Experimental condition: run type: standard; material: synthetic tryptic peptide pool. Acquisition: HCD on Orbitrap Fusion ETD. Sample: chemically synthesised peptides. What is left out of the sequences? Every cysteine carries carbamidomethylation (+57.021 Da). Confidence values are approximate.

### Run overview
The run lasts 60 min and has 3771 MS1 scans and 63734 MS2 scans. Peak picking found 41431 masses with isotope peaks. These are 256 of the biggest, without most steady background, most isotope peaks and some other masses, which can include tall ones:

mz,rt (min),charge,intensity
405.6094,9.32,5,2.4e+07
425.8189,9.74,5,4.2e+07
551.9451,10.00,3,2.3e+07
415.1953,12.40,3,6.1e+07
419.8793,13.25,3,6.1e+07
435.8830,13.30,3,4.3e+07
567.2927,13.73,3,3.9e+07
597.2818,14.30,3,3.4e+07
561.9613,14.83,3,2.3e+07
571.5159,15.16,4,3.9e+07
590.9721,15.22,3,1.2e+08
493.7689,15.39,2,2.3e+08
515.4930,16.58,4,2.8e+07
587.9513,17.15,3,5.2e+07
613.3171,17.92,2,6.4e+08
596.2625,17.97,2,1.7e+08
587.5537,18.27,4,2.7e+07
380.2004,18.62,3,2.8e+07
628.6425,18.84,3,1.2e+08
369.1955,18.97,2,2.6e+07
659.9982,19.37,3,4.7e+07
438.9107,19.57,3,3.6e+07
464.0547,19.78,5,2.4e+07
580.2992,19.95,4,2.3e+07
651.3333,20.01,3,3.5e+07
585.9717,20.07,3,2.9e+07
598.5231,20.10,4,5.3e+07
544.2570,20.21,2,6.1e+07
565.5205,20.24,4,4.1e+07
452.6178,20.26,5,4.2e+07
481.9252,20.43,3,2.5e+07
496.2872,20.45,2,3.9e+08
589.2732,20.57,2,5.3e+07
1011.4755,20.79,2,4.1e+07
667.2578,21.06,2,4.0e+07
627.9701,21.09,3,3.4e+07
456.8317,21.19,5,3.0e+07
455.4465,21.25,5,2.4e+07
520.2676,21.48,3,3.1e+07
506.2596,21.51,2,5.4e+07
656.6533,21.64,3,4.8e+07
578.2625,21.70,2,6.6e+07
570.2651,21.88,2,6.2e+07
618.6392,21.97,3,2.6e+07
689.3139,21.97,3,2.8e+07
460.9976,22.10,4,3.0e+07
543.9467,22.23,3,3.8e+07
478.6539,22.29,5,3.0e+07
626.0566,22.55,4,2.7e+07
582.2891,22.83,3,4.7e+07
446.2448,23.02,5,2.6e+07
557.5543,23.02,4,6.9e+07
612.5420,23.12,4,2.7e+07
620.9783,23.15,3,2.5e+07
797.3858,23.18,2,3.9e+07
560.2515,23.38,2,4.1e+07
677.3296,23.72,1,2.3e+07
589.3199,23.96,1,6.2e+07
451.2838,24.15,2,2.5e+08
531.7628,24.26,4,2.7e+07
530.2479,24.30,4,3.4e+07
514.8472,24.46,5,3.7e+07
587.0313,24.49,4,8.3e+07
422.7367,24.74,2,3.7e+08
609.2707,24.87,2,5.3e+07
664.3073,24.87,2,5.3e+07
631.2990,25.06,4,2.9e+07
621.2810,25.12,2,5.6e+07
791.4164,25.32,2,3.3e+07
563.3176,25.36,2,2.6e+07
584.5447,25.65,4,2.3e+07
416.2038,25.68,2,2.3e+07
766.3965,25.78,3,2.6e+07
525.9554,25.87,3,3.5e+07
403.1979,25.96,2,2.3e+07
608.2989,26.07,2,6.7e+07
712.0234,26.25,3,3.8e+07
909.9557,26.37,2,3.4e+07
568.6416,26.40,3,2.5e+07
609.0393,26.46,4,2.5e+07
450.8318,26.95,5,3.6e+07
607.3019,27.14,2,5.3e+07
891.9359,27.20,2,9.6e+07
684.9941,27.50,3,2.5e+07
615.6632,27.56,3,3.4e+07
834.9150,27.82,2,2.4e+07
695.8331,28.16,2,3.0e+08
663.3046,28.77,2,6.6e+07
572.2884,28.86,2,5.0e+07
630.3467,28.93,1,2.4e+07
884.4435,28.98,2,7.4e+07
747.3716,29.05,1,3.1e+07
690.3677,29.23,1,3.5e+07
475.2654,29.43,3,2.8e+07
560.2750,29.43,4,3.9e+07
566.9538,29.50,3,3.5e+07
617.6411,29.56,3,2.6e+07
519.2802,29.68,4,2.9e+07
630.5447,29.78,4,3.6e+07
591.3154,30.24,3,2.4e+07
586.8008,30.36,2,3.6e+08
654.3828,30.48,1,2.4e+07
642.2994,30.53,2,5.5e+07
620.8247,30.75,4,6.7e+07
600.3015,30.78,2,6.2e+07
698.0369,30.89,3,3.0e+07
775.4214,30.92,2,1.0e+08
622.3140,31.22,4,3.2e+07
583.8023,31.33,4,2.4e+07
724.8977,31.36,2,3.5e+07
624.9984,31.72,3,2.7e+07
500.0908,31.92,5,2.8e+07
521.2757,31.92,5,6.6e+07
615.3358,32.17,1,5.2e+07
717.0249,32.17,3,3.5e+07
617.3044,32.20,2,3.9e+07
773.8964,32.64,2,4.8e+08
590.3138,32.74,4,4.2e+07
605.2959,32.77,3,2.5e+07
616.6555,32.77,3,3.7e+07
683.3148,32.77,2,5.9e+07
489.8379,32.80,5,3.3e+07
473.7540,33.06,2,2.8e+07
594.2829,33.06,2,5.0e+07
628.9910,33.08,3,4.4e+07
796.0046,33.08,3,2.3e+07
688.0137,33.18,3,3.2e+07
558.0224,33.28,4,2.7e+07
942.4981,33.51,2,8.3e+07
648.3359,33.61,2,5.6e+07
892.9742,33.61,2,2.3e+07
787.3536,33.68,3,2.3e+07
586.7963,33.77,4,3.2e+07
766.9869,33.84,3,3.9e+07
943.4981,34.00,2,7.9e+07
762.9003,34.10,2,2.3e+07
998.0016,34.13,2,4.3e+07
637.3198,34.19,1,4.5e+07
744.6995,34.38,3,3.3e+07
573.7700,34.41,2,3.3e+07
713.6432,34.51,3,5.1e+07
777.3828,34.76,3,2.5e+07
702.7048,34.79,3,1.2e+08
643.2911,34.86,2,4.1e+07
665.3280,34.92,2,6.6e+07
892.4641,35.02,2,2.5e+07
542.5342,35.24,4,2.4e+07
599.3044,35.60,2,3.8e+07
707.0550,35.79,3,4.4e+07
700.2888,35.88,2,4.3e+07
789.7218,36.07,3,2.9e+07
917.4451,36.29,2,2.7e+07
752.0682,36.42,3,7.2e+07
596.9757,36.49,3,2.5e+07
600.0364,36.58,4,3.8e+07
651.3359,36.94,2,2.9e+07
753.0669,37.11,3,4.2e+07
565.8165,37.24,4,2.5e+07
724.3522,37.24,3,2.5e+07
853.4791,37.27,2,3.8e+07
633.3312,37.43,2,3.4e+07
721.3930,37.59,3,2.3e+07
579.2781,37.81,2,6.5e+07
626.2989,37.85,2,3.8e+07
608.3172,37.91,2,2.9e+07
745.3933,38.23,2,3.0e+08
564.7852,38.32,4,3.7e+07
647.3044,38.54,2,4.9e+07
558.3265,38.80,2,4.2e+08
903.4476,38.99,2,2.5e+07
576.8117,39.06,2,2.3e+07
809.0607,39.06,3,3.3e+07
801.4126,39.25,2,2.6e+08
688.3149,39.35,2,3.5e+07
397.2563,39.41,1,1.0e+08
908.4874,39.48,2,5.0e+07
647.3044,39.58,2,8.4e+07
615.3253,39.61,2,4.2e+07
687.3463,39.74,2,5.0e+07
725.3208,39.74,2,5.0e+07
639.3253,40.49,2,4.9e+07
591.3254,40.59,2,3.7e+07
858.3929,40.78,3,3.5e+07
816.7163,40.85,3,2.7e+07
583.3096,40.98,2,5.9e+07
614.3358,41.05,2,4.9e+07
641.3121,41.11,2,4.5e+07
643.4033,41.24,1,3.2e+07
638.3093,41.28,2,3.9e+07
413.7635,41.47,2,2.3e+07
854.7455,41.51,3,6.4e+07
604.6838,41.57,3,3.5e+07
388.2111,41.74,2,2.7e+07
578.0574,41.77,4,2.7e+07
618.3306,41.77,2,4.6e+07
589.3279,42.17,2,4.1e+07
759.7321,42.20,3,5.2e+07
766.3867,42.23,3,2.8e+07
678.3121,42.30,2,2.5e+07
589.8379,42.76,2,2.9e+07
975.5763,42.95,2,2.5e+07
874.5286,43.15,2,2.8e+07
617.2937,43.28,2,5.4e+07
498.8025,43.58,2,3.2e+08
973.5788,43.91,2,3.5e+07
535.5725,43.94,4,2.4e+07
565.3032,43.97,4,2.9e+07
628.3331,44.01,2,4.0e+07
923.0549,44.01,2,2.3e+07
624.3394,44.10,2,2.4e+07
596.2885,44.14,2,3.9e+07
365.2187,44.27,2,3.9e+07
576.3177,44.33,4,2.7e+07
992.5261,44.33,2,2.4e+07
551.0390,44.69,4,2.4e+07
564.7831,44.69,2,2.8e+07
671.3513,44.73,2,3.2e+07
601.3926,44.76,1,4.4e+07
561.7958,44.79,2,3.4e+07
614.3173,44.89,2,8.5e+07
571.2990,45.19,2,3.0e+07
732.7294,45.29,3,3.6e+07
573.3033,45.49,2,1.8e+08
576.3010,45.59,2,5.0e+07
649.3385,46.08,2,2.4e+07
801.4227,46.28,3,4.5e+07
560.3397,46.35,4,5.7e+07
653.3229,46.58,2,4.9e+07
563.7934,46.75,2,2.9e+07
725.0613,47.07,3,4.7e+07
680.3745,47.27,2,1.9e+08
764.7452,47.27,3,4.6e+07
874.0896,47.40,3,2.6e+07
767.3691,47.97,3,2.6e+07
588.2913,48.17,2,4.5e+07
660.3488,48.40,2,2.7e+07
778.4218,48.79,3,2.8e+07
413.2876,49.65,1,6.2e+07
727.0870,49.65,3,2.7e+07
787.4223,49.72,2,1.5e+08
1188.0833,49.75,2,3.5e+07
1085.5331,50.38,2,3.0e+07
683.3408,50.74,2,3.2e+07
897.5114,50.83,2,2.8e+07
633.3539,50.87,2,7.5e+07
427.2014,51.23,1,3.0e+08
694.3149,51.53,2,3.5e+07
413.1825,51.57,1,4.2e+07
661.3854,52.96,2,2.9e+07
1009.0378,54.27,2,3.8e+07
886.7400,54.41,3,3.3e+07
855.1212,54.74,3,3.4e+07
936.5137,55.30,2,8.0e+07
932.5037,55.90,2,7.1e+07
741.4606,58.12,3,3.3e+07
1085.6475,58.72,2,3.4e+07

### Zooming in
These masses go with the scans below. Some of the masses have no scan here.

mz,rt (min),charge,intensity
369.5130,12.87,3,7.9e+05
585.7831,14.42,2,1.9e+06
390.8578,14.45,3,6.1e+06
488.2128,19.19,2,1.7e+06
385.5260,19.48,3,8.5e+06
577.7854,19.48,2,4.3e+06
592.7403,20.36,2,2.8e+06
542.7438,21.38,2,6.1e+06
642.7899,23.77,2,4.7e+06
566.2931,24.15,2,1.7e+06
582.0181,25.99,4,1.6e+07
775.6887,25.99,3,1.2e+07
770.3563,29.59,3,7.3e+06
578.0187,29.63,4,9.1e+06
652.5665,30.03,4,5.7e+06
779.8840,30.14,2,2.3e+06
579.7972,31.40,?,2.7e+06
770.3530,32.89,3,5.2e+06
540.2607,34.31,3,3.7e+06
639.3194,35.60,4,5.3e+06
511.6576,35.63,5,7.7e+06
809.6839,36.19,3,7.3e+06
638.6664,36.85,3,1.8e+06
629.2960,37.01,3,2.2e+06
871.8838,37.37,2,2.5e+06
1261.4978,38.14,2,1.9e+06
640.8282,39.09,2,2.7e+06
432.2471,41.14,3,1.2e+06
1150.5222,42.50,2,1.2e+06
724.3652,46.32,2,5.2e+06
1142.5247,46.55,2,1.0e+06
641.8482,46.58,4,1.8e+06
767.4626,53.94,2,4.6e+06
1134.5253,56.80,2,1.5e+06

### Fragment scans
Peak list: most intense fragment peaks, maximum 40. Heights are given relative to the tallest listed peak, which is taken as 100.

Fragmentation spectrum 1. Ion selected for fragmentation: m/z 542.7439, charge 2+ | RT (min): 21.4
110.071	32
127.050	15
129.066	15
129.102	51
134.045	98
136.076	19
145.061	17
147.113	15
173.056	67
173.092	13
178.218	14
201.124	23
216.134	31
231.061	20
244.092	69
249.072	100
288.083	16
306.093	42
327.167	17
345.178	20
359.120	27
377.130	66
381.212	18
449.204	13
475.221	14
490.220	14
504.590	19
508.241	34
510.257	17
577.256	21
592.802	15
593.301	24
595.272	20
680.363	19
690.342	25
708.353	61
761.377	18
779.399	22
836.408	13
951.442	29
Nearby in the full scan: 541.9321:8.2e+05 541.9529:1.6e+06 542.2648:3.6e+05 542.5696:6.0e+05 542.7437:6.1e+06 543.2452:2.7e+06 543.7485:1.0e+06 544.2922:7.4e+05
Top hit: SKEYSIAGDD [firm]
Marked peaks: int AG at 129.066 | y1 at 134.045 | Imm-Y at 136.076 | int GD-CO at 145.061 | int GD at 173.056 | int SI at 201.124 | b2 at 216.134 | y2-H2O at 231.061 | int AGD at 244.092 | y2 at 249.072 | y3-H2O at 288.083 | y3 at 306.093 | b3-H2O at 327.167 | b3 at 345.178 | y4-H2O at 359.120 | y4 at 377.130 | y5 at 490.220 | b4 at 508.241 | b5 at 595.272 | a6 at 680.363 | b6-H2O at 690.342 | b6 at 708.353 | b7-H2O at 761.377 | b7 at 779.399 | b8 at 836.408 | b9 at 951.442

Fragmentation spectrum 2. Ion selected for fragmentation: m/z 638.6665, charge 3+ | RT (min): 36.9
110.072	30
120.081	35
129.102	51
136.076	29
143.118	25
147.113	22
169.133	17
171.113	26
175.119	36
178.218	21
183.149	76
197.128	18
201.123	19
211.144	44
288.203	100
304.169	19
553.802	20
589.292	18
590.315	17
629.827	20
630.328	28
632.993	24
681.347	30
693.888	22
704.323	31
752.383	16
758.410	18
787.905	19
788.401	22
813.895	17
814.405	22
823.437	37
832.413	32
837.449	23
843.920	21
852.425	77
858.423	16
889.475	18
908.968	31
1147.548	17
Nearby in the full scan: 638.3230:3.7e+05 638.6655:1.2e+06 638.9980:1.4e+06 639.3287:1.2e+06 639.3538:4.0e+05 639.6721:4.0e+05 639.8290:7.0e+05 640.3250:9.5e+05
Top hit: PLENVTIDSIKDEGDLR [firm]
Marked peaks: y1 at 175.119 | a2 at 183.149 | int VT at 201.123 | b2 at 211.144 | y2 at 288.203 | y5 at 589.292 | prec-NH3 3+ at 632.993 | y12 2+ at 681.347 | y6 at 704.323 | y14 2+ at 787.905 | y14 2+ M+1 at 788.401 | b15 2+ at 813.895 | y7-H2O at 814.405 | y7 at 832.413 | y15-NH3 2+ at 843.920 | y15 2+ at 852.425 | y16 2+ at 908.968 | y10 at 1147.548

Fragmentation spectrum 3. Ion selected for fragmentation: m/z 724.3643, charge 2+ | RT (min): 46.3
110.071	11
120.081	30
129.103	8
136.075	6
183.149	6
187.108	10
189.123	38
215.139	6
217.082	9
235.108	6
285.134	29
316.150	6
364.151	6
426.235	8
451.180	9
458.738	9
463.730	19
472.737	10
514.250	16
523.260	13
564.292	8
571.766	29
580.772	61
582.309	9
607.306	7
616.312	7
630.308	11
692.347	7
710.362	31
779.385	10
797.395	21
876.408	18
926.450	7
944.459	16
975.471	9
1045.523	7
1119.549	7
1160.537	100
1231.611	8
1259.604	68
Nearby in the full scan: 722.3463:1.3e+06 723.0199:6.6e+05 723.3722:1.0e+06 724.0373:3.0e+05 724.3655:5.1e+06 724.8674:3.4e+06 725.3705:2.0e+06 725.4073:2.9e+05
Top hit: FHPSIQSFTDVIG [firm]
Marked peaks: Imm-H at 110.071 | Imm-F at 120.081 | y2 at 189.123 | int TD at 217.082 | int SF at 235.108 | b2 at 285.134 | int TDV at 316.150 | int FTD at 364.151 | int PSIQ at 426.235 | int SFTD at 451.180 | b8-H2O 2+ at 463.730 | b8 2+ at 472.737 | b9-H2O 2+ at 514.250 | b9 2+ at 523.260 | b5-H2O at 564.292 | b10-H2O 2+ at 571.766 | b10 2+ at 580.772 | b5 at 582.309 | b11 2+ at 630.308 | b6-H2O at 692.347 | b6 at 710.362 | b7-H2O at 779.385 | b7 at 797.395 | b8-H2O at 926.450 | b8 at 944.459 | b10 at 1160.537 | a11 at 1231.611 | b11 at 1259.604

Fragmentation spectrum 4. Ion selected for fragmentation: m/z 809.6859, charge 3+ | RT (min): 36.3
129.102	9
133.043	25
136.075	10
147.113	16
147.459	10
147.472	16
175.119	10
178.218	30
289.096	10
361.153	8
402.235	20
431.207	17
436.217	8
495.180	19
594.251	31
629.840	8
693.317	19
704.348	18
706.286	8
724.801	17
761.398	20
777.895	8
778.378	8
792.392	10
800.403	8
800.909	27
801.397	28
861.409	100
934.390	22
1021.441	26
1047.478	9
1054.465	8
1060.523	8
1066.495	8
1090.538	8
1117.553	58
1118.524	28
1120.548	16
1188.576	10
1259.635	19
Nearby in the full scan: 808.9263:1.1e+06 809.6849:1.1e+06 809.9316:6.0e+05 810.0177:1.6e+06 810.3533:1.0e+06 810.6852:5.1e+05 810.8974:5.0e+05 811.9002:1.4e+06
Top hit: YEHEFVELACQCPAVVCCR [firm]
Marked peaks: Imm-C(cam) at 133.043 | Imm-Y at 136.075 | y1 at 175.119 | int CQ at 289.096 | y7 2+ at 431.207 | y3 at 495.180 | y4 at 594.251 | y5 at 693.317 | b5 at 706.286 | y7 at 861.409 | b7 at 934.390 | y8 at 1021.441 | b8 at 1047.478 | b9 at 1118.524

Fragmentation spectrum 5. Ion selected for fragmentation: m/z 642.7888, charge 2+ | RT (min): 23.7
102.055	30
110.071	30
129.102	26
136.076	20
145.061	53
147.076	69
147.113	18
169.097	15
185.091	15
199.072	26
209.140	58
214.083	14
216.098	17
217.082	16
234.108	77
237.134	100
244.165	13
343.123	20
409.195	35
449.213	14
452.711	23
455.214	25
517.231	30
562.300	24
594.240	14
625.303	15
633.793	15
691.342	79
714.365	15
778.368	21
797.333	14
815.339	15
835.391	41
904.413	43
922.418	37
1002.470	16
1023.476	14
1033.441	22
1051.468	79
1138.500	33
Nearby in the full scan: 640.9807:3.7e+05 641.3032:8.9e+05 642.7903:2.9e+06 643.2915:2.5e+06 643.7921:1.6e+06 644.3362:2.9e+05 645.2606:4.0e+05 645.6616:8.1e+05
Top hit: HVPDLESGSESGA [firm]
Marked peaks: Imm-E at 102.055 | Imm-H at 110.071 | int SG at 145.061 | y2 at 147.076 | int ES-H2O at 199.072 | a2 at 209.140 | y3-H2O at 216.098 | int ES at 217.082 | y3 at 234.108 | b2 at 237.134 | b8-H2O 2+ at 409.195 | b4 at 449.213 | b9-H2O 2+ at 452.711 | int PDLE at 455.214 | b10-H2O 2+ at 517.231 | b5 at 562.300 | y7 at 594.240 | b6 at 691.342 | b7 at 778.368 | b8 at 835.391 | b9-H2O at 904.413 | b9 at 922.418 | a10 at 1023.476 | b10 at 1051.468 | b11 at 1138.500

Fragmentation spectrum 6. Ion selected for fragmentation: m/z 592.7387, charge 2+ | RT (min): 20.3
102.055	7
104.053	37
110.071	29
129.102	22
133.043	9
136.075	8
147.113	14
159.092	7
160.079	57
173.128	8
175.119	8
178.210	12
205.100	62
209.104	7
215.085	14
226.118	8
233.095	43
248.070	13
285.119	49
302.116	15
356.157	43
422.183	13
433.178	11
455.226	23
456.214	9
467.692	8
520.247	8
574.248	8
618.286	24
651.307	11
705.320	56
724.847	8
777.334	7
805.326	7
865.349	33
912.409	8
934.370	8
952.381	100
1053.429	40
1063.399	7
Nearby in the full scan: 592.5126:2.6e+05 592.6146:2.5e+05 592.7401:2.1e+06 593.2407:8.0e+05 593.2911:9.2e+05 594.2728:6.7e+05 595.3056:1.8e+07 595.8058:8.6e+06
Top hit: MTSCSYVAHE [firm]
Marked peaks: Imm-E at 102.055 | Imm-M at 104.053 | Imm-H at 110.071 | Imm-C(cam) at 133.043 | Imm-Y at 136.075 | a2 at 205.100 | int AH at 209.104 | b2-H2O at 215.085 | b2 at 233.095 | int SC at 248.070 | y2 at 285.119 | b3-H2O at 302.116 | y3 at 356.157 | y7 2+ at 433.178 | y4 at 455.226 | y8-H2O 2+ at 467.692 | y5 at 618.286 | y6 at 705.320 | y7 at 865.349 | y8-H2O at 934.370 | y8 at 952.381 | y9 at 1053.429

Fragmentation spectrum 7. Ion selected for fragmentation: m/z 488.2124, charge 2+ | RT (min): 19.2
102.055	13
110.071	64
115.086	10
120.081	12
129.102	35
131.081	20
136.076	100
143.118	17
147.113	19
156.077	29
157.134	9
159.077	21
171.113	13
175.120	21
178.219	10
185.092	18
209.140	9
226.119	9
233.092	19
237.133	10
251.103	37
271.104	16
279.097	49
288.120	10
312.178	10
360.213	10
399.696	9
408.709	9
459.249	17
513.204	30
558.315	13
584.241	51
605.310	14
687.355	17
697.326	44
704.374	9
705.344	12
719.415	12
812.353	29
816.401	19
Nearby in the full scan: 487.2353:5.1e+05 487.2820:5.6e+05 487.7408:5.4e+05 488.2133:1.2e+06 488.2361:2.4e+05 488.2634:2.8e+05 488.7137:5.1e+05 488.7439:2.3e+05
Top hit: YDLANQDH [firm]
Marked peaks: Imm-H at 110.071 | Imm-Y at 136.076 | y1 at 156.077 | a2 at 251.103 | y2 at 271.104 | b2 at 279.097 | y4 at 513.204 | y5 at 584.241 | y6 at 697.326 | y7 at 812.353

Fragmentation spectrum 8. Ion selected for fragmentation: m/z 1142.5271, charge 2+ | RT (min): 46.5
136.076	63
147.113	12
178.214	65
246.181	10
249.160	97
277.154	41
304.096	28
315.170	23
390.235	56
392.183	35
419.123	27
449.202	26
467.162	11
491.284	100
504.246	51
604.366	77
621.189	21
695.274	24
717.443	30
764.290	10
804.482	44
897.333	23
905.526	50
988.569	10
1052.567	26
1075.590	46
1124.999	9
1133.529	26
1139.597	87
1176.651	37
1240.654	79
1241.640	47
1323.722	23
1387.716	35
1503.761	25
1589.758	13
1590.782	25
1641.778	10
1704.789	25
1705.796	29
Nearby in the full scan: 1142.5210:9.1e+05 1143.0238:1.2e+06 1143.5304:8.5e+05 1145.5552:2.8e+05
Top hit: YLDGMDSDFTSM[+15.9949]TSLLTGSVK [firm]
Marked peaks: Imm-Y at 136.076 | y1 at 147.113 | y2 at 246.181 | a2 at 249.160 | b2 at 277.154 | int DGM at 304.096 | y4 at 390.235 | b3 at 392.183 | int DGMD at 419.123 | b4 at 449.202 | y5 at 491.284 | y6 at 604.366 | b6 at 695.274 | y7 at 717.443 | b7-H2O at 764.290 | y8 at 804.482 | b8 at 897.333 | y9 at 905.526 | y10-CH4SO at 988.569 | y10 at 1052.567 | y11-CH4SO at 1075.590 | prec-H2O 2+ at 1133.529 | y11 at 1139.597 | y12-CH4SO at 1176.651 | y12 at 1240.654 | y12 M+1 at 1241.640 | y13-CH4SO at 1323.722 | y13 at 1387.716 | y15 at 1589.758 | y15 M+1 at 1590.782 | y16 at 1704.789 | y16 M+1 at 1705.796

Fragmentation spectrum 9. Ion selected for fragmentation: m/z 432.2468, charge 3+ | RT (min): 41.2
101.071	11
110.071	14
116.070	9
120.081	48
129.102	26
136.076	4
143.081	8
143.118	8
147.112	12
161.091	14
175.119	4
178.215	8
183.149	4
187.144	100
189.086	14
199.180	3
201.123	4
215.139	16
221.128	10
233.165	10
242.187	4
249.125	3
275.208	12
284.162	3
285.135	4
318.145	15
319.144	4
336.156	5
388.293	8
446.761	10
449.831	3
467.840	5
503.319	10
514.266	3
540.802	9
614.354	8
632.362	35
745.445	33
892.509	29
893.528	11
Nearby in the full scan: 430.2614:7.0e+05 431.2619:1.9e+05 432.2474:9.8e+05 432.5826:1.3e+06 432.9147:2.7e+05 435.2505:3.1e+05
Top hit: TLSTFIEDLKK [firm]
Marked peaks: Imm-F at 120.081 | y1-H2O at 129.102 | y1 at 147.112 | int ST-CO at 161.091 | a2 at 187.144 | int ST at 189.086 | int LS at 201.123 | b2 at 215.139 | int TF-CO at 221.128 | int LK at 242.187 | int TF at 249.125 | y2 at 275.208 | b3-H2O at 284.162 | int STF-H2O at 318.145 | int STF-H2O M+1 at 319.144 | int STF at 336.156 | y3 at 388.293 | y7 2+ at 446.761 | y4 at 503.319 | y9 2+ at 540.802 | y5-H2O at 614.354 | y5 at 632.362 | y6 at 745.445 | y7 at 892.509

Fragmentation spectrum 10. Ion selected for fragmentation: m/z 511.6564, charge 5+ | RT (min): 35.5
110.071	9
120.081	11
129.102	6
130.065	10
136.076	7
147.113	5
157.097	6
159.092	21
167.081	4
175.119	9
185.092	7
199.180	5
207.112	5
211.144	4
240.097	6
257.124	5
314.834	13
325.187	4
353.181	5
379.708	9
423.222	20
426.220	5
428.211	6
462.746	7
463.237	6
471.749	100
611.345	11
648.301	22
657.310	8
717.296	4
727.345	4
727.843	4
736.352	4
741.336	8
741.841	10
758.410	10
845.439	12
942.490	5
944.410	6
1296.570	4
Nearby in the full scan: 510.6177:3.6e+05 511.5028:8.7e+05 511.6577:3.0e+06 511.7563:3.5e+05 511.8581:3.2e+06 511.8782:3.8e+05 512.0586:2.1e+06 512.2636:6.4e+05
Top hit: QQIGENLSRGDDWIPSFGKNHR [good]
Marked peaks: Imm-H at 110.071 | Imm-F at 120.081 | int PS-CO at 157.097 | Imm-W at 159.092 | int PS-H2O at 167.081 | y1 at 175.119 | int PS at 185.092 | int IP at 211.144 | b2-NH3 at 240.097 | b2 at 257.124 | y8 3+ at 314.834 | b3-NH3 at 353.181 | y6 2+ at 379.708 | y7 2+ at 423.222 | y3 at 426.220 | int QIGE at 428.211 | y8-H2O 2+ at 462.746 | y8-NH3 2+ at 463.237 | y8 2+ at 471.749 | b12-H2O 2+ at 648.301 | b12 2+ at 657.310 | y12-H2O 2+ at 727.345 | y12-NH3 2+ at 727.843 | y12 2+ at 736.352 | b13-H2O 2+ at 741.336 | b13-NH3 2+ at 741.841 | y6 at 758.410 | y7 at 845.439 | y8 at 942.490 | b12-NH3 at 1296.570

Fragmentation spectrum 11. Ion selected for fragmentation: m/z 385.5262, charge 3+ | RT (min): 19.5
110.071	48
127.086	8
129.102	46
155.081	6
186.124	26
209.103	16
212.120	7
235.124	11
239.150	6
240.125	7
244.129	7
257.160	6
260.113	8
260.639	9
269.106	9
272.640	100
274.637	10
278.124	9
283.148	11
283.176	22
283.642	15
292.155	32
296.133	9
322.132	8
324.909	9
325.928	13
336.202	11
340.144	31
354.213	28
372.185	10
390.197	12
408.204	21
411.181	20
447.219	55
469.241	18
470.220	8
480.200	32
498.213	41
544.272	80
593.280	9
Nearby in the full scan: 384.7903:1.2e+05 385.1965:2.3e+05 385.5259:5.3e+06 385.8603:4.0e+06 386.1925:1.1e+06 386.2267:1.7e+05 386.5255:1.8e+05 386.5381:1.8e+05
Top hit: AMHASLPGKADG [firm]
Marked peaks: Imm-H at 110.071 | int PG-CO at 127.086 | int PG at 155.081 | int GK at 186.124 | int HA at 209.103 | int GKA at 257.160 | int MH at 269.106 | y6 2+ at 272.640 | int HAS-H2O at 278.124 | int PGK at 283.176 | int HAS at 296.133 | b3-H2O at 322.132 | b3 at 340.144 | int PGKA at 354.213 | y4-H2O at 372.185 | y4 at 390.197 | b4 at 411.181 | y5 at 447.219 | int PGKAD at 469.241 | a5 at 470.220 | b5-H2O at 480.200 | b5 at 498.213 | y6 at 544.272 | b6-H2O at 593.280

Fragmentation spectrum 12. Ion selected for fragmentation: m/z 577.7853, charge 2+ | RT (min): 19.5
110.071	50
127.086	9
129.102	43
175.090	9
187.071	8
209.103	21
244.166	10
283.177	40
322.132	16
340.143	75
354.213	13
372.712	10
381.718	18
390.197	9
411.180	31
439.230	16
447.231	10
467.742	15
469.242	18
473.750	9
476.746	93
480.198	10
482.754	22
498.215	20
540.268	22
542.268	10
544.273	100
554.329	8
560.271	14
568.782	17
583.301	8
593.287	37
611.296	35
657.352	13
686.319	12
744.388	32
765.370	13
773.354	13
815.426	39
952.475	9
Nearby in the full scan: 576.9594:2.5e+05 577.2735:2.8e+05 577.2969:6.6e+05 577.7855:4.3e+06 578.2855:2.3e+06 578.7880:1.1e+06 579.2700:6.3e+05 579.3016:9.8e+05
Same neutral mass as scan 11, in a different charge state and at about the same time. Recurring here: scan 11's b3, b4, b5, y4 and y6.
Top hit: AMHASLPGKADG [firm]
Marked peaks: Imm-H at 110.071 | a2 at 175.090 | int AD at 187.071 | int HA at 209.103 | int PGK at 283.177 | b3-H2O at 322.132 | b3 at 340.143 | int PGKA at 354.213 | y4 at 390.197 | b4 at 411.180 | y10-H2O 2+ at 467.742 | int PGKAD at 469.242 | b10-H2O 2+ at 473.750 | y10 2+ at 476.746 | b5-H2O at 480.198 | b10 2+ at 482.754 | b5 at 498.215 | b11 2+ at 540.268 | y11 2+ at 542.268 | y6 at 544.273 | prec-H2O 2+ at 568.782 | a6 at 583.301 | b6-H2O at 593.287 | b6 at 611.296 | y7 at 657.352 | y8 at 744.388 | b8 at 765.370 | y9 at 815.426 | y10 at 952.475

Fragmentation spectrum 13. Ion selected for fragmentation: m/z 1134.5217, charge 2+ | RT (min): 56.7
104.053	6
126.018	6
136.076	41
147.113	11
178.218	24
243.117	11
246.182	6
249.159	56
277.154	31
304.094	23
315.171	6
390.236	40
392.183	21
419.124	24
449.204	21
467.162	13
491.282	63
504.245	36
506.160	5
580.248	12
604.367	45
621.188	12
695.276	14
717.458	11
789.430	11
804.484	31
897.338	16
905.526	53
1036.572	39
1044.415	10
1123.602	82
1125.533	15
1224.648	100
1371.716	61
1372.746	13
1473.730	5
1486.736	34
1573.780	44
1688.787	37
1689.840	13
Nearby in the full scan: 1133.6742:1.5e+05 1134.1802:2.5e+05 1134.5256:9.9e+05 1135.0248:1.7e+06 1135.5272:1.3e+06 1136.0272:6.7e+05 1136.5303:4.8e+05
Compared with scan 8, this peptide measures about 16.01 Da lighter. Shared peaks include scan 8's y1, y2, y4, y5, y6, y7, y8 and y9. Moved by the same mass: that scan's y10 to 1036.572, y11 to 1123.602, y12 to 1224.648, y13 to 1371.716, y15 to 1573.780.
Top hit: YLDGMDSDFTSMTSLLTGSVK [firm]
Marked peaks: Imm-M at 104.053 | Imm-Y at 136.076 | y1 at 147.113 | y2 at 246.182 | a2 at 249.159 | b2 at 277.154 | int DGM at 304.094 | y4 at 390.236 | b3 at 392.183 | int DGMD at 419.124 | b4 at 449.204 | y5 at 491.282 | b5 at 580.248 | y6 at 604.367 | b6 at 695.276 | y7 at 717.458 | y8 at 804.484 | b8 at 897.338 | y9 at 905.526 | y10 at 1036.572 | b9 at 1044.415 | y11 at 1123.602 | prec-H2O 2+ at 1125.533 | y12 at 1224.648 | y13 at 1371.716 | y14 at 1486.736 | y15 at 1573.780 | y16 at 1688.787

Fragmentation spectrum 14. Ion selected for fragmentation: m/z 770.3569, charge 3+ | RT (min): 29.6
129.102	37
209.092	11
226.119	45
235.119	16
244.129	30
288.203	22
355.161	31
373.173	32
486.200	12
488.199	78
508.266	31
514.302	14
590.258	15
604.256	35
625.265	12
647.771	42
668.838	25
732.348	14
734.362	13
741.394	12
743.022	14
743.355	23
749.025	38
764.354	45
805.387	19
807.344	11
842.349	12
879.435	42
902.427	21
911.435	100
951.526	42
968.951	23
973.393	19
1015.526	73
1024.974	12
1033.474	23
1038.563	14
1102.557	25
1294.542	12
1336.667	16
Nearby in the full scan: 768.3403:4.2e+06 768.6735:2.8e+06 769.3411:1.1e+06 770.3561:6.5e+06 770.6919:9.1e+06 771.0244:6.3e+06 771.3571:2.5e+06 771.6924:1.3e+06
Top hit: DKEDPQEMPHSPLGSM[+15.9949]PEIR [firm]
Marked peaks: b2-H2O at 226.119 | int PH at 235.119 | b2 at 244.129 | y2 at 288.203 | b3-H2O at 355.161 | b3 at 373.173 | int PQEM at 486.200 | b4 at 488.199 | y9 2+ at 508.266 | y4 at 514.302 | b10 2+ at 604.256 | b11 2+ at 647.771 | y12 2+ at 668.838 | y13 2+ at 734.362 | y7-CH4SO at 741.394 | prec-CH4SO 3+ at 749.025 | prec-H2O 3+ at 764.354 | y7 at 805.387 | b7 at 842.349 | y16-CH4SO 2+ at 879.435 | y16-H2O 2+ at 902.427 | y16 2+ at 911.435 | y9-CH4SO at 951.526 | y17 2+ at 968.951 | b8 at 973.393 | y9 at 1015.526 | y18 2+ at 1033.474 | y10-CH4SO at 1038.563 | y10 at 1102.557 | b11 at 1294.542 | y12 at 1336.667

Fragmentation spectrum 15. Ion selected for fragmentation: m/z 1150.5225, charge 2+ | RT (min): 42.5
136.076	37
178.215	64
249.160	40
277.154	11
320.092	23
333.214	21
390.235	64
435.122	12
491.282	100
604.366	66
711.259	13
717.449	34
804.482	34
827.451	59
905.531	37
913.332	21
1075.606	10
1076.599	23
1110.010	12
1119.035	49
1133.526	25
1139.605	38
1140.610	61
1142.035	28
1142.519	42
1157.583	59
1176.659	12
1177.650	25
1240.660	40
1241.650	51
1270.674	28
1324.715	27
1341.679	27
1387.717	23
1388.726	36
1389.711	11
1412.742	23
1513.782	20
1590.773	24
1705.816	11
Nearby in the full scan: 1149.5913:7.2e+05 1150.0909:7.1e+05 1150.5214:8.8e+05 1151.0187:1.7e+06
Relative to scan 8, this peptide measures about 15.99 Da heavier. Recurring here: scan 8's y5, y6, y7, y8, y9, y11, y12 and y13. Shifted by that mass: scan 8's b6 to 711.259, b8 to 913.332.
Top hit: YLDGM[+15.9949]DSDFTSM[+15.9949]TSLLTGSVK [firm]
Marked peaks: Imm-Y at 136.076 | a2 at 249.160 | b2 at 277.154 | int DGM[+15.9949] at 320.092 | y3 at 333.214 | y4 at 390.235 | int DGM[+15.9949]D at 435.122 | y5 at 491.282 | y6 at 604.366 | b6 at 711.259 | y7 at 717.449 | y8 at 804.482 | y9 at 905.531 | b8 at 913.332 | y11-CH4SO at 1075.606 | y11 at 1139.605 | y12-CH4SO at 1176.659 | y12 at 1240.660 | y12 M+1 at 1241.650 | y13 at 1387.717 | y13 M+1 at 1388.726 | y13 M+2 at 1389.711

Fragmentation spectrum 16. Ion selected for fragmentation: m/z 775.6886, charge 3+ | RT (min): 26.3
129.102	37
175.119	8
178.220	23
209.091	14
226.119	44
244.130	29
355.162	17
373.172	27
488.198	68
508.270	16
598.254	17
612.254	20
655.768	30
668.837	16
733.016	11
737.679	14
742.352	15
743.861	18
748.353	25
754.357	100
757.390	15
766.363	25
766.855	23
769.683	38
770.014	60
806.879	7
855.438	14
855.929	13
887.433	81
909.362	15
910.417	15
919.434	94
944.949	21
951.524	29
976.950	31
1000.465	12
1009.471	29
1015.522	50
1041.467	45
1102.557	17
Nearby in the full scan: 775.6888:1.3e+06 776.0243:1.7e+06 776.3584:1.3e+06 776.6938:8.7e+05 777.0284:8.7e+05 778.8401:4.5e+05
Compared with scan 14, the neutral mass is about 16.00 Da heavier. Shared peaks include scan 14's b2, b3, b4, y9, y9 2+, y10 and y12 2+. Moved by the same mass, divided by the ion's charge: that scan's b10 2+ to 612.254, b11 2+ to 655.768, y13 2+ to 742.352, y16 2+ to 919.434, y17 2+ to 976.950.
Top hit: DKEDPQEM[+15.9949]PHSPLGSM[+15.9949]PEIR [firm]
Marked peaks: y1 at 175.119 | b2-H2O at 226.119 | b2 at 244.130 | b3-H2O at 355.162 | b3 at 373.172 | b4 at 488.198 | y9 2+ at 508.270 | b10 2+ at 612.254 | b11 2+ at 655.768 | y12 2+ at 668.837 | y13 2+ at 742.352 | prec-CH4SO 3+ at 754.357 | prec-H2O 3+ at 769.683 | prec-NH3 3+ at 770.014 | y14 2+ at 806.879 | y16-CH4SO 2+ at 887.433 | y16-H2O 2+ at 910.417 | y16 2+ at 919.434 | y17-CH4SO 2+ at 944.949 | y9-CH4SO at 951.524 | y17 2+ at 976.950 | y18-CH4SO 2+ at 1009.471 | y9 at 1015.522 | y18 2+ at 1041.467 | y10 at 1102.557

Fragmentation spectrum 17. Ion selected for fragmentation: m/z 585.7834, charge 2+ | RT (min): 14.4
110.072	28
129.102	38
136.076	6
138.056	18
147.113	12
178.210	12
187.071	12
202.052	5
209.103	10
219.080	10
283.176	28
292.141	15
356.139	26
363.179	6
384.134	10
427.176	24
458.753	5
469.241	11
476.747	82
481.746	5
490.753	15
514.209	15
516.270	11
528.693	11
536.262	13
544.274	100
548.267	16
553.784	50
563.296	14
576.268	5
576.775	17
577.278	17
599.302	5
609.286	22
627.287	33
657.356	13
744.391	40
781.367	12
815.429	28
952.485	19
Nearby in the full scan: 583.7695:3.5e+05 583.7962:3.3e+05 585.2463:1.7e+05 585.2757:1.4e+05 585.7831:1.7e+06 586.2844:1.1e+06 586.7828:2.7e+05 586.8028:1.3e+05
Compared with scan 11, the neutral mass is about 16.00 Da heavier. Recurring here: scan 11's y6. Moved by the same mass: that scan's b3 to 356.139, b4 to 427.176, b5 to 514.209.
Top hit: AM[+15.9949]HASLPGKADG [firm]
Marked peaks: Imm-H at 110.072 | int AD at 187.071 | int HA at 209.103 | b2 at 219.080 | int PGK at 283.176 | b3-CH4SO at 292.141 | b3 at 356.139 | b4-CH4SO at 363.179 | b4 at 427.176 | int PGKAD at 469.241 | y10 2+ at 476.747 | b10-H2O 2+ at 481.746 | b10 2+ at 490.753 | b5 at 514.209 | y6 at 544.274 | b11 2+ at 548.267 | prec-CH4SO 2+ at 553.784 | b6-CH4SO at 563.296 | prec-H2O 2+ at 576.775 | prec-H2O 2+ M+1 at 577.278 | a6 at 599.302 | b6-H2O at 609.286 | b6 at 627.287 | y7 at 657.356 | y8 at 744.391 | b8 at 781.367 | y9 at 815.429 | y10 at 952.485

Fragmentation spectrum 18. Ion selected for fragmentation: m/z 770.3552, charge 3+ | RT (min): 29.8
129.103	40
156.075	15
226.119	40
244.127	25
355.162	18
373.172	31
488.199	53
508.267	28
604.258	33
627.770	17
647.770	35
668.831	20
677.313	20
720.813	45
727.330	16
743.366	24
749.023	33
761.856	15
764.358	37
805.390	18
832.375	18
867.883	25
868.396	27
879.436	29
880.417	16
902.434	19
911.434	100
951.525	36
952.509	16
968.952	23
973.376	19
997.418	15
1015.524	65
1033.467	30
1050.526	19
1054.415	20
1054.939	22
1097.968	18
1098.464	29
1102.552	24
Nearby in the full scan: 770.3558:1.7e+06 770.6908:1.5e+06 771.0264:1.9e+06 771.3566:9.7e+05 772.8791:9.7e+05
Same precursor as scan 14 and at about the same time. The peaks in common include that scan's y7, y9, y9 2+, y10, y12 2+, y16 2+, y17 2+ and y18 2+.
Top hit: DKEDPQEMPHSPLGSM[+15.9949]PEIR [good]
Marked peaks: b2-H2O at 226.119 | b2 at 244.127 | b3-H2O at 355.162 | b3 at 373.172 | b4 at 488.199 | y9 2+ at 508.267 | b10 2+ at 604.258 | b11 2+ at 647.770 | y12 2+ at 668.831 | prec-CH4SO 3+ at 749.023 | prec-H2O 3+ at 764.358 | y7 at 805.390 | y16-CH4SO 2+ at 879.436 | y16-H2O 2+ at 902.434 | y16 2+ at 911.434 | y9-CH4SO at 951.525 | y17 2+ at 968.952 | b8 at 973.376 | y9 at 1015.524 | y18 2+ at 1033.467 | y10 at 1102.552

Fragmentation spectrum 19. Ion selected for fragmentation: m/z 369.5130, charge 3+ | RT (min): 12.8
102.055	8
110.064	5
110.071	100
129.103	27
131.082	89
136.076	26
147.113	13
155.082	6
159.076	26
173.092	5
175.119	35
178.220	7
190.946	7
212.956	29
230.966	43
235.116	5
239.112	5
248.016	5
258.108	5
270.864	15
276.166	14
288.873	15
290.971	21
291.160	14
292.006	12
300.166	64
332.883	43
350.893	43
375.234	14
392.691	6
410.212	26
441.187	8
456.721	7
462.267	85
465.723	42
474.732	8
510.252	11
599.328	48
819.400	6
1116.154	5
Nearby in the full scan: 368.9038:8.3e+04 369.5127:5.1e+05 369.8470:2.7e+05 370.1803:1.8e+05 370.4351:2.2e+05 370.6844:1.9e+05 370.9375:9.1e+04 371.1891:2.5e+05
Top hit: SAEGYHSVTR [firm]
Marked peaks: Imm-E at 102.055 | Imm-H at 110.071 | a2 at 131.082 | Imm-Y at 136.076 | b2 at 159.076 | y1 at 175.119 | int AEG at 258.108 | y2 at 276.166 | y5-H2O 2+ at 291.160 | y5 2+ at 300.166 | y3 at 375.234 | y7 2+ at 410.212 | y4 at 462.267 | y8-H2O 2+ at 465.723 | y8 2+ at 474.732 | y9 2+ at 510.252 | y5 at 599.328

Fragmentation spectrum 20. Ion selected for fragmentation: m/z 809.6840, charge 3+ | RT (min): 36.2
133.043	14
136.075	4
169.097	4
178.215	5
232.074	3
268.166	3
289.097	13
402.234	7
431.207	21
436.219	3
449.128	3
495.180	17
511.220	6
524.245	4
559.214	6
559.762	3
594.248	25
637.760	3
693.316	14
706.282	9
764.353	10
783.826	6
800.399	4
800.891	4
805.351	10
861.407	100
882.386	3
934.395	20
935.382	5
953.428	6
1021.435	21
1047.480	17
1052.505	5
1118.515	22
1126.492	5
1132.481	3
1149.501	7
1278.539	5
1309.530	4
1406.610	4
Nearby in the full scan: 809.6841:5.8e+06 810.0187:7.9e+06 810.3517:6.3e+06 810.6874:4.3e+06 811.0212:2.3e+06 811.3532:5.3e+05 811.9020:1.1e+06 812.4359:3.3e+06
The same precursor as scan 4 and at about the same time. Shared peaks include scan 4's b8, b9, y3, y4, y5, y7, y7 2+ and y8.
Top hit: YEHEFVELACQCPAVVCCR [firm]
Marked peaks: Imm-C(cam) at 133.043 | Imm-Y at 136.075 | int PA at 169.097 | int AC at 232.074 | int PAV at 268.166 | int CQ at 289.097 | y7 2+ at 431.207 | int CQC at 449.128 | y3 at 495.180 | y8 2+ at 511.220 | b8 2+ at 524.245 | b4 at 559.214 | b9 2+ at 559.762 | y4 at 594.248 | y5 at 693.316 | b5 at 706.282 | y6 at 764.353 | b12 2+ at 783.826 | b6 at 805.351 | y7 at 861.407 | b7 at 934.395 | b7 M+1 at 935.382 | y8 at 1021.435 | b8 at 1047.480 | b9 at 1118.515 | y18 2+ at 1132.481 | y9 at 1149.501 | b10 at 1278.539 | y10 at 1309.530 | b11 at 1406.610

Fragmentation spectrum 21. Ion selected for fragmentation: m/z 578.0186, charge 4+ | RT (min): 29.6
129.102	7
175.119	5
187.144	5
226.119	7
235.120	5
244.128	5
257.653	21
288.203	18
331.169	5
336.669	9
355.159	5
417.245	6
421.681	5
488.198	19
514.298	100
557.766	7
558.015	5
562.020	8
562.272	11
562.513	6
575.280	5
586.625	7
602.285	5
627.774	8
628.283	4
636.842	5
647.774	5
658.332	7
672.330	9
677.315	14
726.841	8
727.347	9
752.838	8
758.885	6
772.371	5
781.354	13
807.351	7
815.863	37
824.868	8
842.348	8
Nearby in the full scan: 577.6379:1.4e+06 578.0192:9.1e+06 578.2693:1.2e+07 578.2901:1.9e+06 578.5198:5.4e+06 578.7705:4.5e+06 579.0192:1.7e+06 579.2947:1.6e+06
Same neutral mass as scan 18, in a different charge state and at about the same time. The peaks in common include scan 18's b2, b4 and b11 2+.
Top hit: DKEDPQEMPHSPLGSM[+15.9949]PEIR [firm]
Marked peaks: y1 at 175.119 | b2-H2O at 226.119 | int PH at 235.120 | b2 at 244.128 | y4 2+ at 257.653 | y2 at 288.203 | y5 2+ at 331.169 | b3-H2O at 355.159 | y3 at 417.245 | b7 2+ at 421.681 | b4 at 488.198 | y4 at 514.298 | prec-CH4SO 4+ at 562.020 | prec-CH4SO 4+ M+1 at 562.272 | prec-CH4SO 4+ M+2 at 562.513 | b11 2+ at 647.774 | b13 2+ at 752.838 | b14 2+ at 781.354 | b15-H2O 2+ at 815.863 | b15 2+ at 824.868 | b7 at 842.348

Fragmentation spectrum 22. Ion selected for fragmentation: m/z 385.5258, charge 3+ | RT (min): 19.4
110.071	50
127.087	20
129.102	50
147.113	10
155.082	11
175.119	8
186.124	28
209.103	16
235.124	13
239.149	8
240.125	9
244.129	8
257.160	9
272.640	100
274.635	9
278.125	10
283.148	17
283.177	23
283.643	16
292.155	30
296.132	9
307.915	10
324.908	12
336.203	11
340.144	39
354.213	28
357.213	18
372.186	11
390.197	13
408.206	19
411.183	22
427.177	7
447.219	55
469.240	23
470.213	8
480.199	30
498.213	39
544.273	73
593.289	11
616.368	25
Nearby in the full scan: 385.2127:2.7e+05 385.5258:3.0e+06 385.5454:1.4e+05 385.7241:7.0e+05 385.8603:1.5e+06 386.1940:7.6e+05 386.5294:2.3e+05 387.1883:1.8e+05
Same neutral mass as scan 12, in a different charge state and at about the same time. Shared peaks include scan 12's b3, b4, b5, y4 and y6.
Top hit: AMHASLPGKADG [firm]
Marked peaks: Imm-H at 110.071 | int PG-CO at 127.087 | int PG at 155.082 | int GK at 186.124 | int HA at 209.103 | int GKA at 257.160 | y6 2+ at 272.640 | int HAS-H2O at 278.125 | int PGK at 283.177 | int HAS at 296.132 | b3 at 340.144 | int PGKA at 354.213 | y4-H2O at 372.186 | y4 at 390.197 | b4 at 411.183 | int MHAS at 427.177 | y5 at 447.219 | int PGKAD at 469.240 | a5 at 470.213 | b5-H2O at 480.199 | b5 at 498.213 | y6 at 544.273 | b6-H2O at 593.289

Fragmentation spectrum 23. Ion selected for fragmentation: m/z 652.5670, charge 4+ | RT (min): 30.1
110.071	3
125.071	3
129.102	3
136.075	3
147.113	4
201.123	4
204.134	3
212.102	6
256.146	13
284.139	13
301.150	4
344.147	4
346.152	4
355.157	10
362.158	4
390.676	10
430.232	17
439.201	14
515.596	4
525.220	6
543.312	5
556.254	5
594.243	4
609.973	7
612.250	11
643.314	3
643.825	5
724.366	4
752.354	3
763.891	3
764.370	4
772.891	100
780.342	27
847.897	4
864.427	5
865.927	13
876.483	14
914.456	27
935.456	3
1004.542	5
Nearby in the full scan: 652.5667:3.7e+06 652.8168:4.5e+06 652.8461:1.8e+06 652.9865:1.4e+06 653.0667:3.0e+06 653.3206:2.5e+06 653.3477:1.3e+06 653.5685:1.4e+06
Top hit: SHHYSPAPWPLRPTNSEETCIK [good]
Marked peaks: Imm-H at 110.071 | y1-H2O at 129.102 | Imm-Y at 136.075 | y1 at 147.113 | int PW-CO at 256.146 | int PW at 284.139 | b3-H2O at 344.147 | b6-H2O 2+ at 346.152 | b6 2+ at 355.157 | b3 at 362.158 | b7 2+ at 390.676 | b8 2+ at 439.201 | y13 3+ at 515.596 | b4 at 525.220 | b5-H2O at 594.243 | y15 3+ at 609.973 | b5 at 612.250 | y12 2+ at 724.366 | a7 at 752.354 | b13 2+ at 763.891 | y13-NH3 2+ at 764.370 | y13 2+ at 772.891 | b7 at 780.342 | y14 2+ at 865.927 | y15 2+ at 914.456

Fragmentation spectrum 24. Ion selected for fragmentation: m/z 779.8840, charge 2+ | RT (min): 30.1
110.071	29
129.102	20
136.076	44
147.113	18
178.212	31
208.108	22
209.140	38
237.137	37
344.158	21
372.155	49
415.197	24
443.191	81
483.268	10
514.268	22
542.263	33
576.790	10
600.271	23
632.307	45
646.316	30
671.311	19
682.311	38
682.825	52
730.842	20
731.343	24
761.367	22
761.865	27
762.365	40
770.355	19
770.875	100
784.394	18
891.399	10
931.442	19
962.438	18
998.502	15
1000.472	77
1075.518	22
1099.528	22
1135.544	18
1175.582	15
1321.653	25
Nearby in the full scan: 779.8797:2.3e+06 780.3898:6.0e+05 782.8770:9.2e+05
Top hit: QPYAVSELAGHQTSA [good]
Marked peaks: Imm-H at 110.071 | Imm-Y at 136.076 | b2-H2O at 208.108 | b3-NH3 at 372.155 | b4-NH3 at 443.191 | b5-NH3 at 542.263 | y12-H2O 2+ at 576.790 | y6 at 600.271 | b12-H2O 2+ at 632.307 | b6 at 646.316 | y7 at 671.311 | b13-H2O 2+ at 682.825 | prec-H2O 2+ at 770.875 | y8 at 784.394 | b10-H2O at 998.502 | y10 at 1000.472 | y11 at 1099.528 | b11-H2O at 1135.544

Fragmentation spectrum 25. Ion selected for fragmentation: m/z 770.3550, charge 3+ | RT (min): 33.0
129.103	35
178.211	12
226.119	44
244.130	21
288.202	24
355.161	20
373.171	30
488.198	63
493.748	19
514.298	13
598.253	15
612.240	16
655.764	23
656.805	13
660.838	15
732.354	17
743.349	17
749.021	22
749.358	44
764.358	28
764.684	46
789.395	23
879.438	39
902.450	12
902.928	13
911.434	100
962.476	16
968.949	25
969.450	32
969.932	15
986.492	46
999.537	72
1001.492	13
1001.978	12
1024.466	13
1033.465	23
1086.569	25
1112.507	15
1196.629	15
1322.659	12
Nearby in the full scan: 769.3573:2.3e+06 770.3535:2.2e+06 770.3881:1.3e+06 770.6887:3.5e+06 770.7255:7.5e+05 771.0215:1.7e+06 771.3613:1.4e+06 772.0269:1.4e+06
Same precursor as scan 18, but 3 min later. A modification may sit on another residue here, which would move the fragments between the two sites. Recurring here: that scan's b2, b3, b4, y16 2+, y17 2+ and y18 2+.
Top hit: DKEDPQEM[+15.9949]PHSPLGSMPEIR [firm]
Marked peaks: b2-H2O at 226.119 | b2 at 244.130 | y2 at 288.202 | b3-H2O at 355.161 | b3 at 373.171 | b4 at 488.198 | y4 at 514.298 | b10 2+ at 612.240 | b11 2+ at 655.764 | y12 2+ at 660.838 | prec-CH4SO 3+ at 749.021 | prec-CH4SO 3+ M+1 at 749.358 | prec-H2O 3+ at 764.358 | prec-NH3 3+ at 764.684 | y7 at 789.395 | y16-CH4SO 2+ at 879.438 | y16-NH3 2+ at 902.928 | y16 2+ at 911.434 | y17 2+ at 968.949 | y17 2+ M+1 at 969.450 | y9 at 999.537 | y18-H2O 2+ at 1024.466 | y18 2+ at 1033.465 | y10 at 1086.569

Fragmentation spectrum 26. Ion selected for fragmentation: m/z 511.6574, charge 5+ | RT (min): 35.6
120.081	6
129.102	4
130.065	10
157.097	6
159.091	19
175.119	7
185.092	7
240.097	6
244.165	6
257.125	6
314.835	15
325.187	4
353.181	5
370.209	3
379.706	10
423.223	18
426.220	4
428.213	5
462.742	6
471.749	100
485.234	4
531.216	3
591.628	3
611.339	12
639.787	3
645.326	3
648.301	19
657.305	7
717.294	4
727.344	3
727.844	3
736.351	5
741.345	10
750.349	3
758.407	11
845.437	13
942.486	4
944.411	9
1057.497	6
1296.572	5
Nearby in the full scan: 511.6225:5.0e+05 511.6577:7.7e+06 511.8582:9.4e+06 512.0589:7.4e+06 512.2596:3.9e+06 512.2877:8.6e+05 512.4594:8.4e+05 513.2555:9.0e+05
The same precursor as scan 10 and at about the same time. Recurring here: that scan's y6, y6 2+, y7, y7 2+, y8, y8 2+, y8 3+ and y12 2+.
Top hit: QQIGENLSRGDDWIPSFGKNHR [firm]
Marked peaks: Imm-F at 120.081 | int PS-CO at 157.097 | Imm-W at 159.091 | y1 at 175.119 | int PS at 185.092 | b2-NH3 at 240.097 | b2 at 257.125 | y8 3+ at 314.835 | b3-NH3 at 353.181 | b3 at 370.209 | y6 2+ at 379.706 | y7 2+ at 423.223 | y3 at 426.220 | int QIGE at 428.213 | y8-H2O 2+ at 462.742 | y8 2+ at 471.749 | y5 at 611.339 | b12-H2O 2+ at 648.301 | b12 2+ at 657.305 | y12-NH3 2+ at 727.844 | y12 2+ at 736.351 | b13-H2O 2+ at 741.345 | b13 2+ at 750.349 | y6 at 758.407 | y7 at 845.437 | y8 at 942.486 | b12-NH3 at 1296.572

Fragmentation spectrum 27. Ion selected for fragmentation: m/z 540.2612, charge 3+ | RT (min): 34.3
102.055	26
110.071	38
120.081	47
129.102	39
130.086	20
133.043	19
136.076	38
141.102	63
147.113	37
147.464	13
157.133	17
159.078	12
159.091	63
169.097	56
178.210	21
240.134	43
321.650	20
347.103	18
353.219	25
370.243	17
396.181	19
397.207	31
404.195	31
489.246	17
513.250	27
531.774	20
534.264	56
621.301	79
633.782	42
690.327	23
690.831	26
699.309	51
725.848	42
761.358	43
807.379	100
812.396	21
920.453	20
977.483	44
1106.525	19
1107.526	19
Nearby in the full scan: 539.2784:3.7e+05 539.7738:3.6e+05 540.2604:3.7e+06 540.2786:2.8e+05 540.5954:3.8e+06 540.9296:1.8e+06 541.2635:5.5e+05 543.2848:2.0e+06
Top hit: PAALCEGLWSHSYK [firm]
Marked peaks: Imm-E at 102.055 | Imm-H at 110.071 | y1-H2O at 129.102 | y1-NH3 at 130.086 | Imm-C(cam) at 133.043 | Imm-Y at 136.076 | a2 at 141.102 | y1 at 147.113 | Imm-W at 159.091 | b2 at 169.097 | b3 at 240.134 | int CEG at 347.103 | b4 at 353.219 | y3 at 397.207 | y6 2+ at 404.195 | y8 2+ at 489.246 | b5 at 513.250 | y4 at 534.264 | y5 at 621.301 | y10 2+ at 633.782 | y11 2+ at 690.327 | y11 2+ M+1 at 690.831 | b7 at 699.309 | y12 2+ at 725.848 | y13 2+ at 761.358 | y6 at 807.379 | b8 at 812.396 | y7 at 920.453 | y8 at 977.483 | y9 at 1106.525 | y9 M+1 at 1107.526

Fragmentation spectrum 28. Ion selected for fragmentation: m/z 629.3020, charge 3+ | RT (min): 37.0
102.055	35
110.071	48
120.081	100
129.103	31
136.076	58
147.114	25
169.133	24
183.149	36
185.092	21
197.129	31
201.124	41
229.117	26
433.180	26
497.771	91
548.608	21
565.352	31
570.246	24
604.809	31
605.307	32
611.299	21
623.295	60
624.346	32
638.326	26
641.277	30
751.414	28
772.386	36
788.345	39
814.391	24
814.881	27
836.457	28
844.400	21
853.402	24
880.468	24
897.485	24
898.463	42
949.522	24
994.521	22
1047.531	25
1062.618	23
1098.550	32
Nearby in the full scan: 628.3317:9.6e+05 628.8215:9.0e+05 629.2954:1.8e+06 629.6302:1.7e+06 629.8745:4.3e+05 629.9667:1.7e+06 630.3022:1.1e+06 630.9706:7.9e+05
Top hit: EQLRELEAEFAHHNY [tentative]; EQIRELEAEFAHHNY [tentative]
These differ only by I and L, which have the same mass.
Marked peaks under the best match: a1 at 102.055 | Imm-H at 110.071 | Imm-F at 120.081 | Imm-Y at 136.076 | y3 at 433.180 | y4 at 570.246 | b10 2+ at 623.295 | b5-H2O at 638.326 | y5 at 641.277 | b6-H2O at 751.414 | y6 at 788.345 | y13 2+ at 814.881 | b14-NH3 2+ at 844.400 | b7-H2O at 880.468 | b7 at 898.463 | b9 at 1098.550

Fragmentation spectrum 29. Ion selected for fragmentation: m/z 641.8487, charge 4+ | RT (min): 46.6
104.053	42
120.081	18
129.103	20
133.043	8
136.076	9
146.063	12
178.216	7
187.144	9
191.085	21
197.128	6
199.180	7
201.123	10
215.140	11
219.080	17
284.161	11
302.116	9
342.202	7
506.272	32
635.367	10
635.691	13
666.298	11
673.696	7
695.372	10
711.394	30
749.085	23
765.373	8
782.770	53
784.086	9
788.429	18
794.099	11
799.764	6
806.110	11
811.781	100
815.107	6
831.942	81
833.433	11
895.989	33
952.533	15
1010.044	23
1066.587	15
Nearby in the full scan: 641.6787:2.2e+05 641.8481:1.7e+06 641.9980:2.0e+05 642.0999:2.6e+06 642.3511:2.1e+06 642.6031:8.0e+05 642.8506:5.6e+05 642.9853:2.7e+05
Top hit: MSTLLDIKSSVLRQVQVCPSFR [firm]
Marked peaks: Imm-M at 104.053 | Imm-F at 120.081 | Imm-C(cam) at 133.043 | int TL-CO at 187.144 | a2 at 191.085 | int TL-H2O at 197.128 | int TL at 215.140 | b2 at 219.080 | b3-H2O at 302.116 | int LLD at 342.202 | y4 at 506.272 | y5 at 666.298 | y17 3+ at 673.696 | y11 2+ at 695.372 | y18 3+ at 711.394 | y19 3+ at 749.085 | y6 at 765.373 | y20 3+ at 782.770 | y13 2+ at 788.429 | y21 3+ at 811.781 | y14 2+ at 831.942 | y15 2+ at 895.989 | y16 2+ at 952.533 | y17 2+ at 1010.044 | y18 2+ at 1066.587

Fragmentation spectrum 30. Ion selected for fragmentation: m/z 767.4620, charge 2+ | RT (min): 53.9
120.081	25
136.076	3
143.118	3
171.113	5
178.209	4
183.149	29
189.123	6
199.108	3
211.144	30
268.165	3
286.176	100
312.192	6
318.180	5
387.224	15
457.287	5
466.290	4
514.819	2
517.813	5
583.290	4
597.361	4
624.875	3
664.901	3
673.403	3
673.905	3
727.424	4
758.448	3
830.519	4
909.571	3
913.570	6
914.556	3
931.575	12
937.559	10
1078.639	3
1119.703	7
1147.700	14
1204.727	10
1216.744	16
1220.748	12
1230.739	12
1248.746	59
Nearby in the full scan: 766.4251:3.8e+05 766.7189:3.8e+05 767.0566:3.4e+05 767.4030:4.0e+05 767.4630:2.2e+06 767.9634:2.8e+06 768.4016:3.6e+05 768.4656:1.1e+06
Top hit: GLFPGVRPLPITPIG [firm]
Marked peaks: Imm-F at 120.081 | a2 at 143.118 | b2 at 171.113 | int PL-CO at 183.149 | y2 at 189.123 | int TP at 199.108 | int PL at 211.144 | y3-H2O at 268.165 | y3 at 286.176 | int PIT at 312.192 | b3 at 318.180 | y4 at 387.224 | b10 2+ at 517.813 | y6 at 597.361 | b12 2+ at 624.875 | b13 2+ at 673.403 | b13 2+ M+1 at 673.905 | b7 at 727.424 | a9 at 909.571 | b9 at 937.559 | a11 at 1119.703 | b11 at 1147.700 | y12 at 1216.744 | a12 at 1220.748 | b12-H2O at 1230.739 | b12 at 1248.746

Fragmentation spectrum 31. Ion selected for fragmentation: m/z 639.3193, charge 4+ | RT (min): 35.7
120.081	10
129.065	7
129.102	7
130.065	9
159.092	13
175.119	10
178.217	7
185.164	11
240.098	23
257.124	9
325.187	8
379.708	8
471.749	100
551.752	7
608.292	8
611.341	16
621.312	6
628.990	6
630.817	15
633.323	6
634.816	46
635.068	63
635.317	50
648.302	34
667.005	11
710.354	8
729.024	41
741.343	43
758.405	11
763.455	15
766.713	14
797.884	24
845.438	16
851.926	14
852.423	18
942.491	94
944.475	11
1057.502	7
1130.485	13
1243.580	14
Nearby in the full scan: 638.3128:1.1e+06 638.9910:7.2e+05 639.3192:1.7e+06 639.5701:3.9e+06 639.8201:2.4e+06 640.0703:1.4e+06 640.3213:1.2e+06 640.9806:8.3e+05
The same neutral mass as scan 10, in a different charge state and at about the same time. The peaks in common include that scan's b2, y1, y6, y6 2+, y7, y8 and y8 2+.
Top hit: QQIGENLSRGDDWIPSFGKNHR [firm]
Marked peaks: Imm-F at 120.081 | Imm-W at 159.092 | y1 at 175.119 | b2-NH3 at 240.098 | b2 at 257.124 | y6 2+ at 379.708 | y8 2+ at 471.749 | y5 at 611.341 | y16 3+ at 628.990 | prec-H2O 4+ at 634.816 | prec-NH3 4+ at 635.068 | prec-NH3 4+ M+1 at 635.317 | b12-H2O 2+ at 648.302 | y17 3+ at 667.005 | b19 3+ at 710.354 | y19 3+ at 729.024 | b13-H2O 2+ at 741.343 | y6 at 758.405 | y20 3+ at 766.713 | b14-H2O 2+ at 797.884 | y7 at 845.438 | b8-H2O at 852.423 | y8 at 942.491

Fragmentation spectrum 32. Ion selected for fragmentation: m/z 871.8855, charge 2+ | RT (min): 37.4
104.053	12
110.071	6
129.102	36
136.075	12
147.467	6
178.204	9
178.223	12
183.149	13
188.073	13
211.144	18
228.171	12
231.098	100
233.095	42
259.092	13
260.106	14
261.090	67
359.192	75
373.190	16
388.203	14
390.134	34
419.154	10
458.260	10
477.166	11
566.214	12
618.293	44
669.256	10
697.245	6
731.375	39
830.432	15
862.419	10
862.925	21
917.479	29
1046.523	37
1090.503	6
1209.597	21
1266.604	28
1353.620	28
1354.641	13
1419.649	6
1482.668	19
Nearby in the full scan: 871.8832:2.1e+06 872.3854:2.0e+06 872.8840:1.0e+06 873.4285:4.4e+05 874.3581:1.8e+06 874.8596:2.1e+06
Top hit: MEESGYESVLCVKPD [firm]
Marked peaks: Imm-M at 104.053 | Imm-Y at 136.075 | int VK at 228.171 | y2 at 231.098 | a2 at 233.095 | int EE at 259.092 | int CV at 260.106 | b2 at 261.090 | y3 at 359.192 | int VLC at 373.190 | int CVK at 388.203 | b3 at 390.134 | y4 at 458.260 | b4 at 477.166 | y5 at 618.293 | a6 at 669.256 | b6 at 697.245 | y6 at 731.375 | y7 at 830.432 | y8 at 917.479 | y9 at 1046.523 | y10 at 1209.597 | y11 at 1266.604 | y12 at 1353.620 | y12 M+1 at 1354.641 | y13 at 1482.668

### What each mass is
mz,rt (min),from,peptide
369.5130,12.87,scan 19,SAEGYHSVTR
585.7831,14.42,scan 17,AM[+15.9949]HASLPGKADG
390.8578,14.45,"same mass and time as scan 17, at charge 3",AM[+15.9949]HASLPGKADG
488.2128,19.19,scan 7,YDLANQDH
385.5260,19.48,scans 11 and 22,AMHASLPGKADG
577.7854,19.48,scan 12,AMHASLPGKADG
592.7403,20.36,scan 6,MTSCSYVAHE
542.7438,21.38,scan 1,SKEYSIAGDD
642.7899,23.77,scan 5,HVPDLESGSESGA
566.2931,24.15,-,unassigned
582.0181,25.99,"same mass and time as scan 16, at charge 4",DKEDPQEM[+15.9949]PHSPLGSM[+15.9949]PEIR
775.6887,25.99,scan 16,DKEDPQEM[+15.9949]PHSPLGSM[+15.9949]PEIR
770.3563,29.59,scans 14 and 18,DKEDPQEMPHSPLGSM[+15.9949]PEIR
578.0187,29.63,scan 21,DKEDPQEMPHSPLGSM[+15.9949]PEIR
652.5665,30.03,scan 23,SHHYSPAPWPLRPTNSEETCIK
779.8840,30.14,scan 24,QPYAVSELAGHQTSA
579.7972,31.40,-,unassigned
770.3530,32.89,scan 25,DKEDPQEM[+15.9949]PHSPLGSMPEIR
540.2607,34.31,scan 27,PAALCEGLWSHSYK
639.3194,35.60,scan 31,QQIGENLSRGDDWIPSFGKNHR
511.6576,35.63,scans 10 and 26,QQIGENLSRGDDWIPSFGKNHR
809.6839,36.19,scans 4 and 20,YEHEFVELACQCPAVVCCR
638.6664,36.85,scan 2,PLENVTIDSIKDEGDLR
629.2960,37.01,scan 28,EQLRELEAEFAHHNY (I or L uncertain)
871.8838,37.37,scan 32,MEESGYESVLCVKPD
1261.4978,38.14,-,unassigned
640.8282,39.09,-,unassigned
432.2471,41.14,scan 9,TLSTFIEDLKK
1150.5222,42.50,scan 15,YLDGM[+15.9949]DSDFTSM[+15.9949]TSLLTGSVK
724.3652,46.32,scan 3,FHPSIQSFTDVIG
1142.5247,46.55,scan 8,YLDGMDSDFTSM[+15.9949]TSLLTGSVK
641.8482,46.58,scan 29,MSTLLDIKSSVLRQVQVCPSFR
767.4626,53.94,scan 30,GLFPGVRPLPITPIG
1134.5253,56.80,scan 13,YLDGMDSDFTSMTSLLTGSVK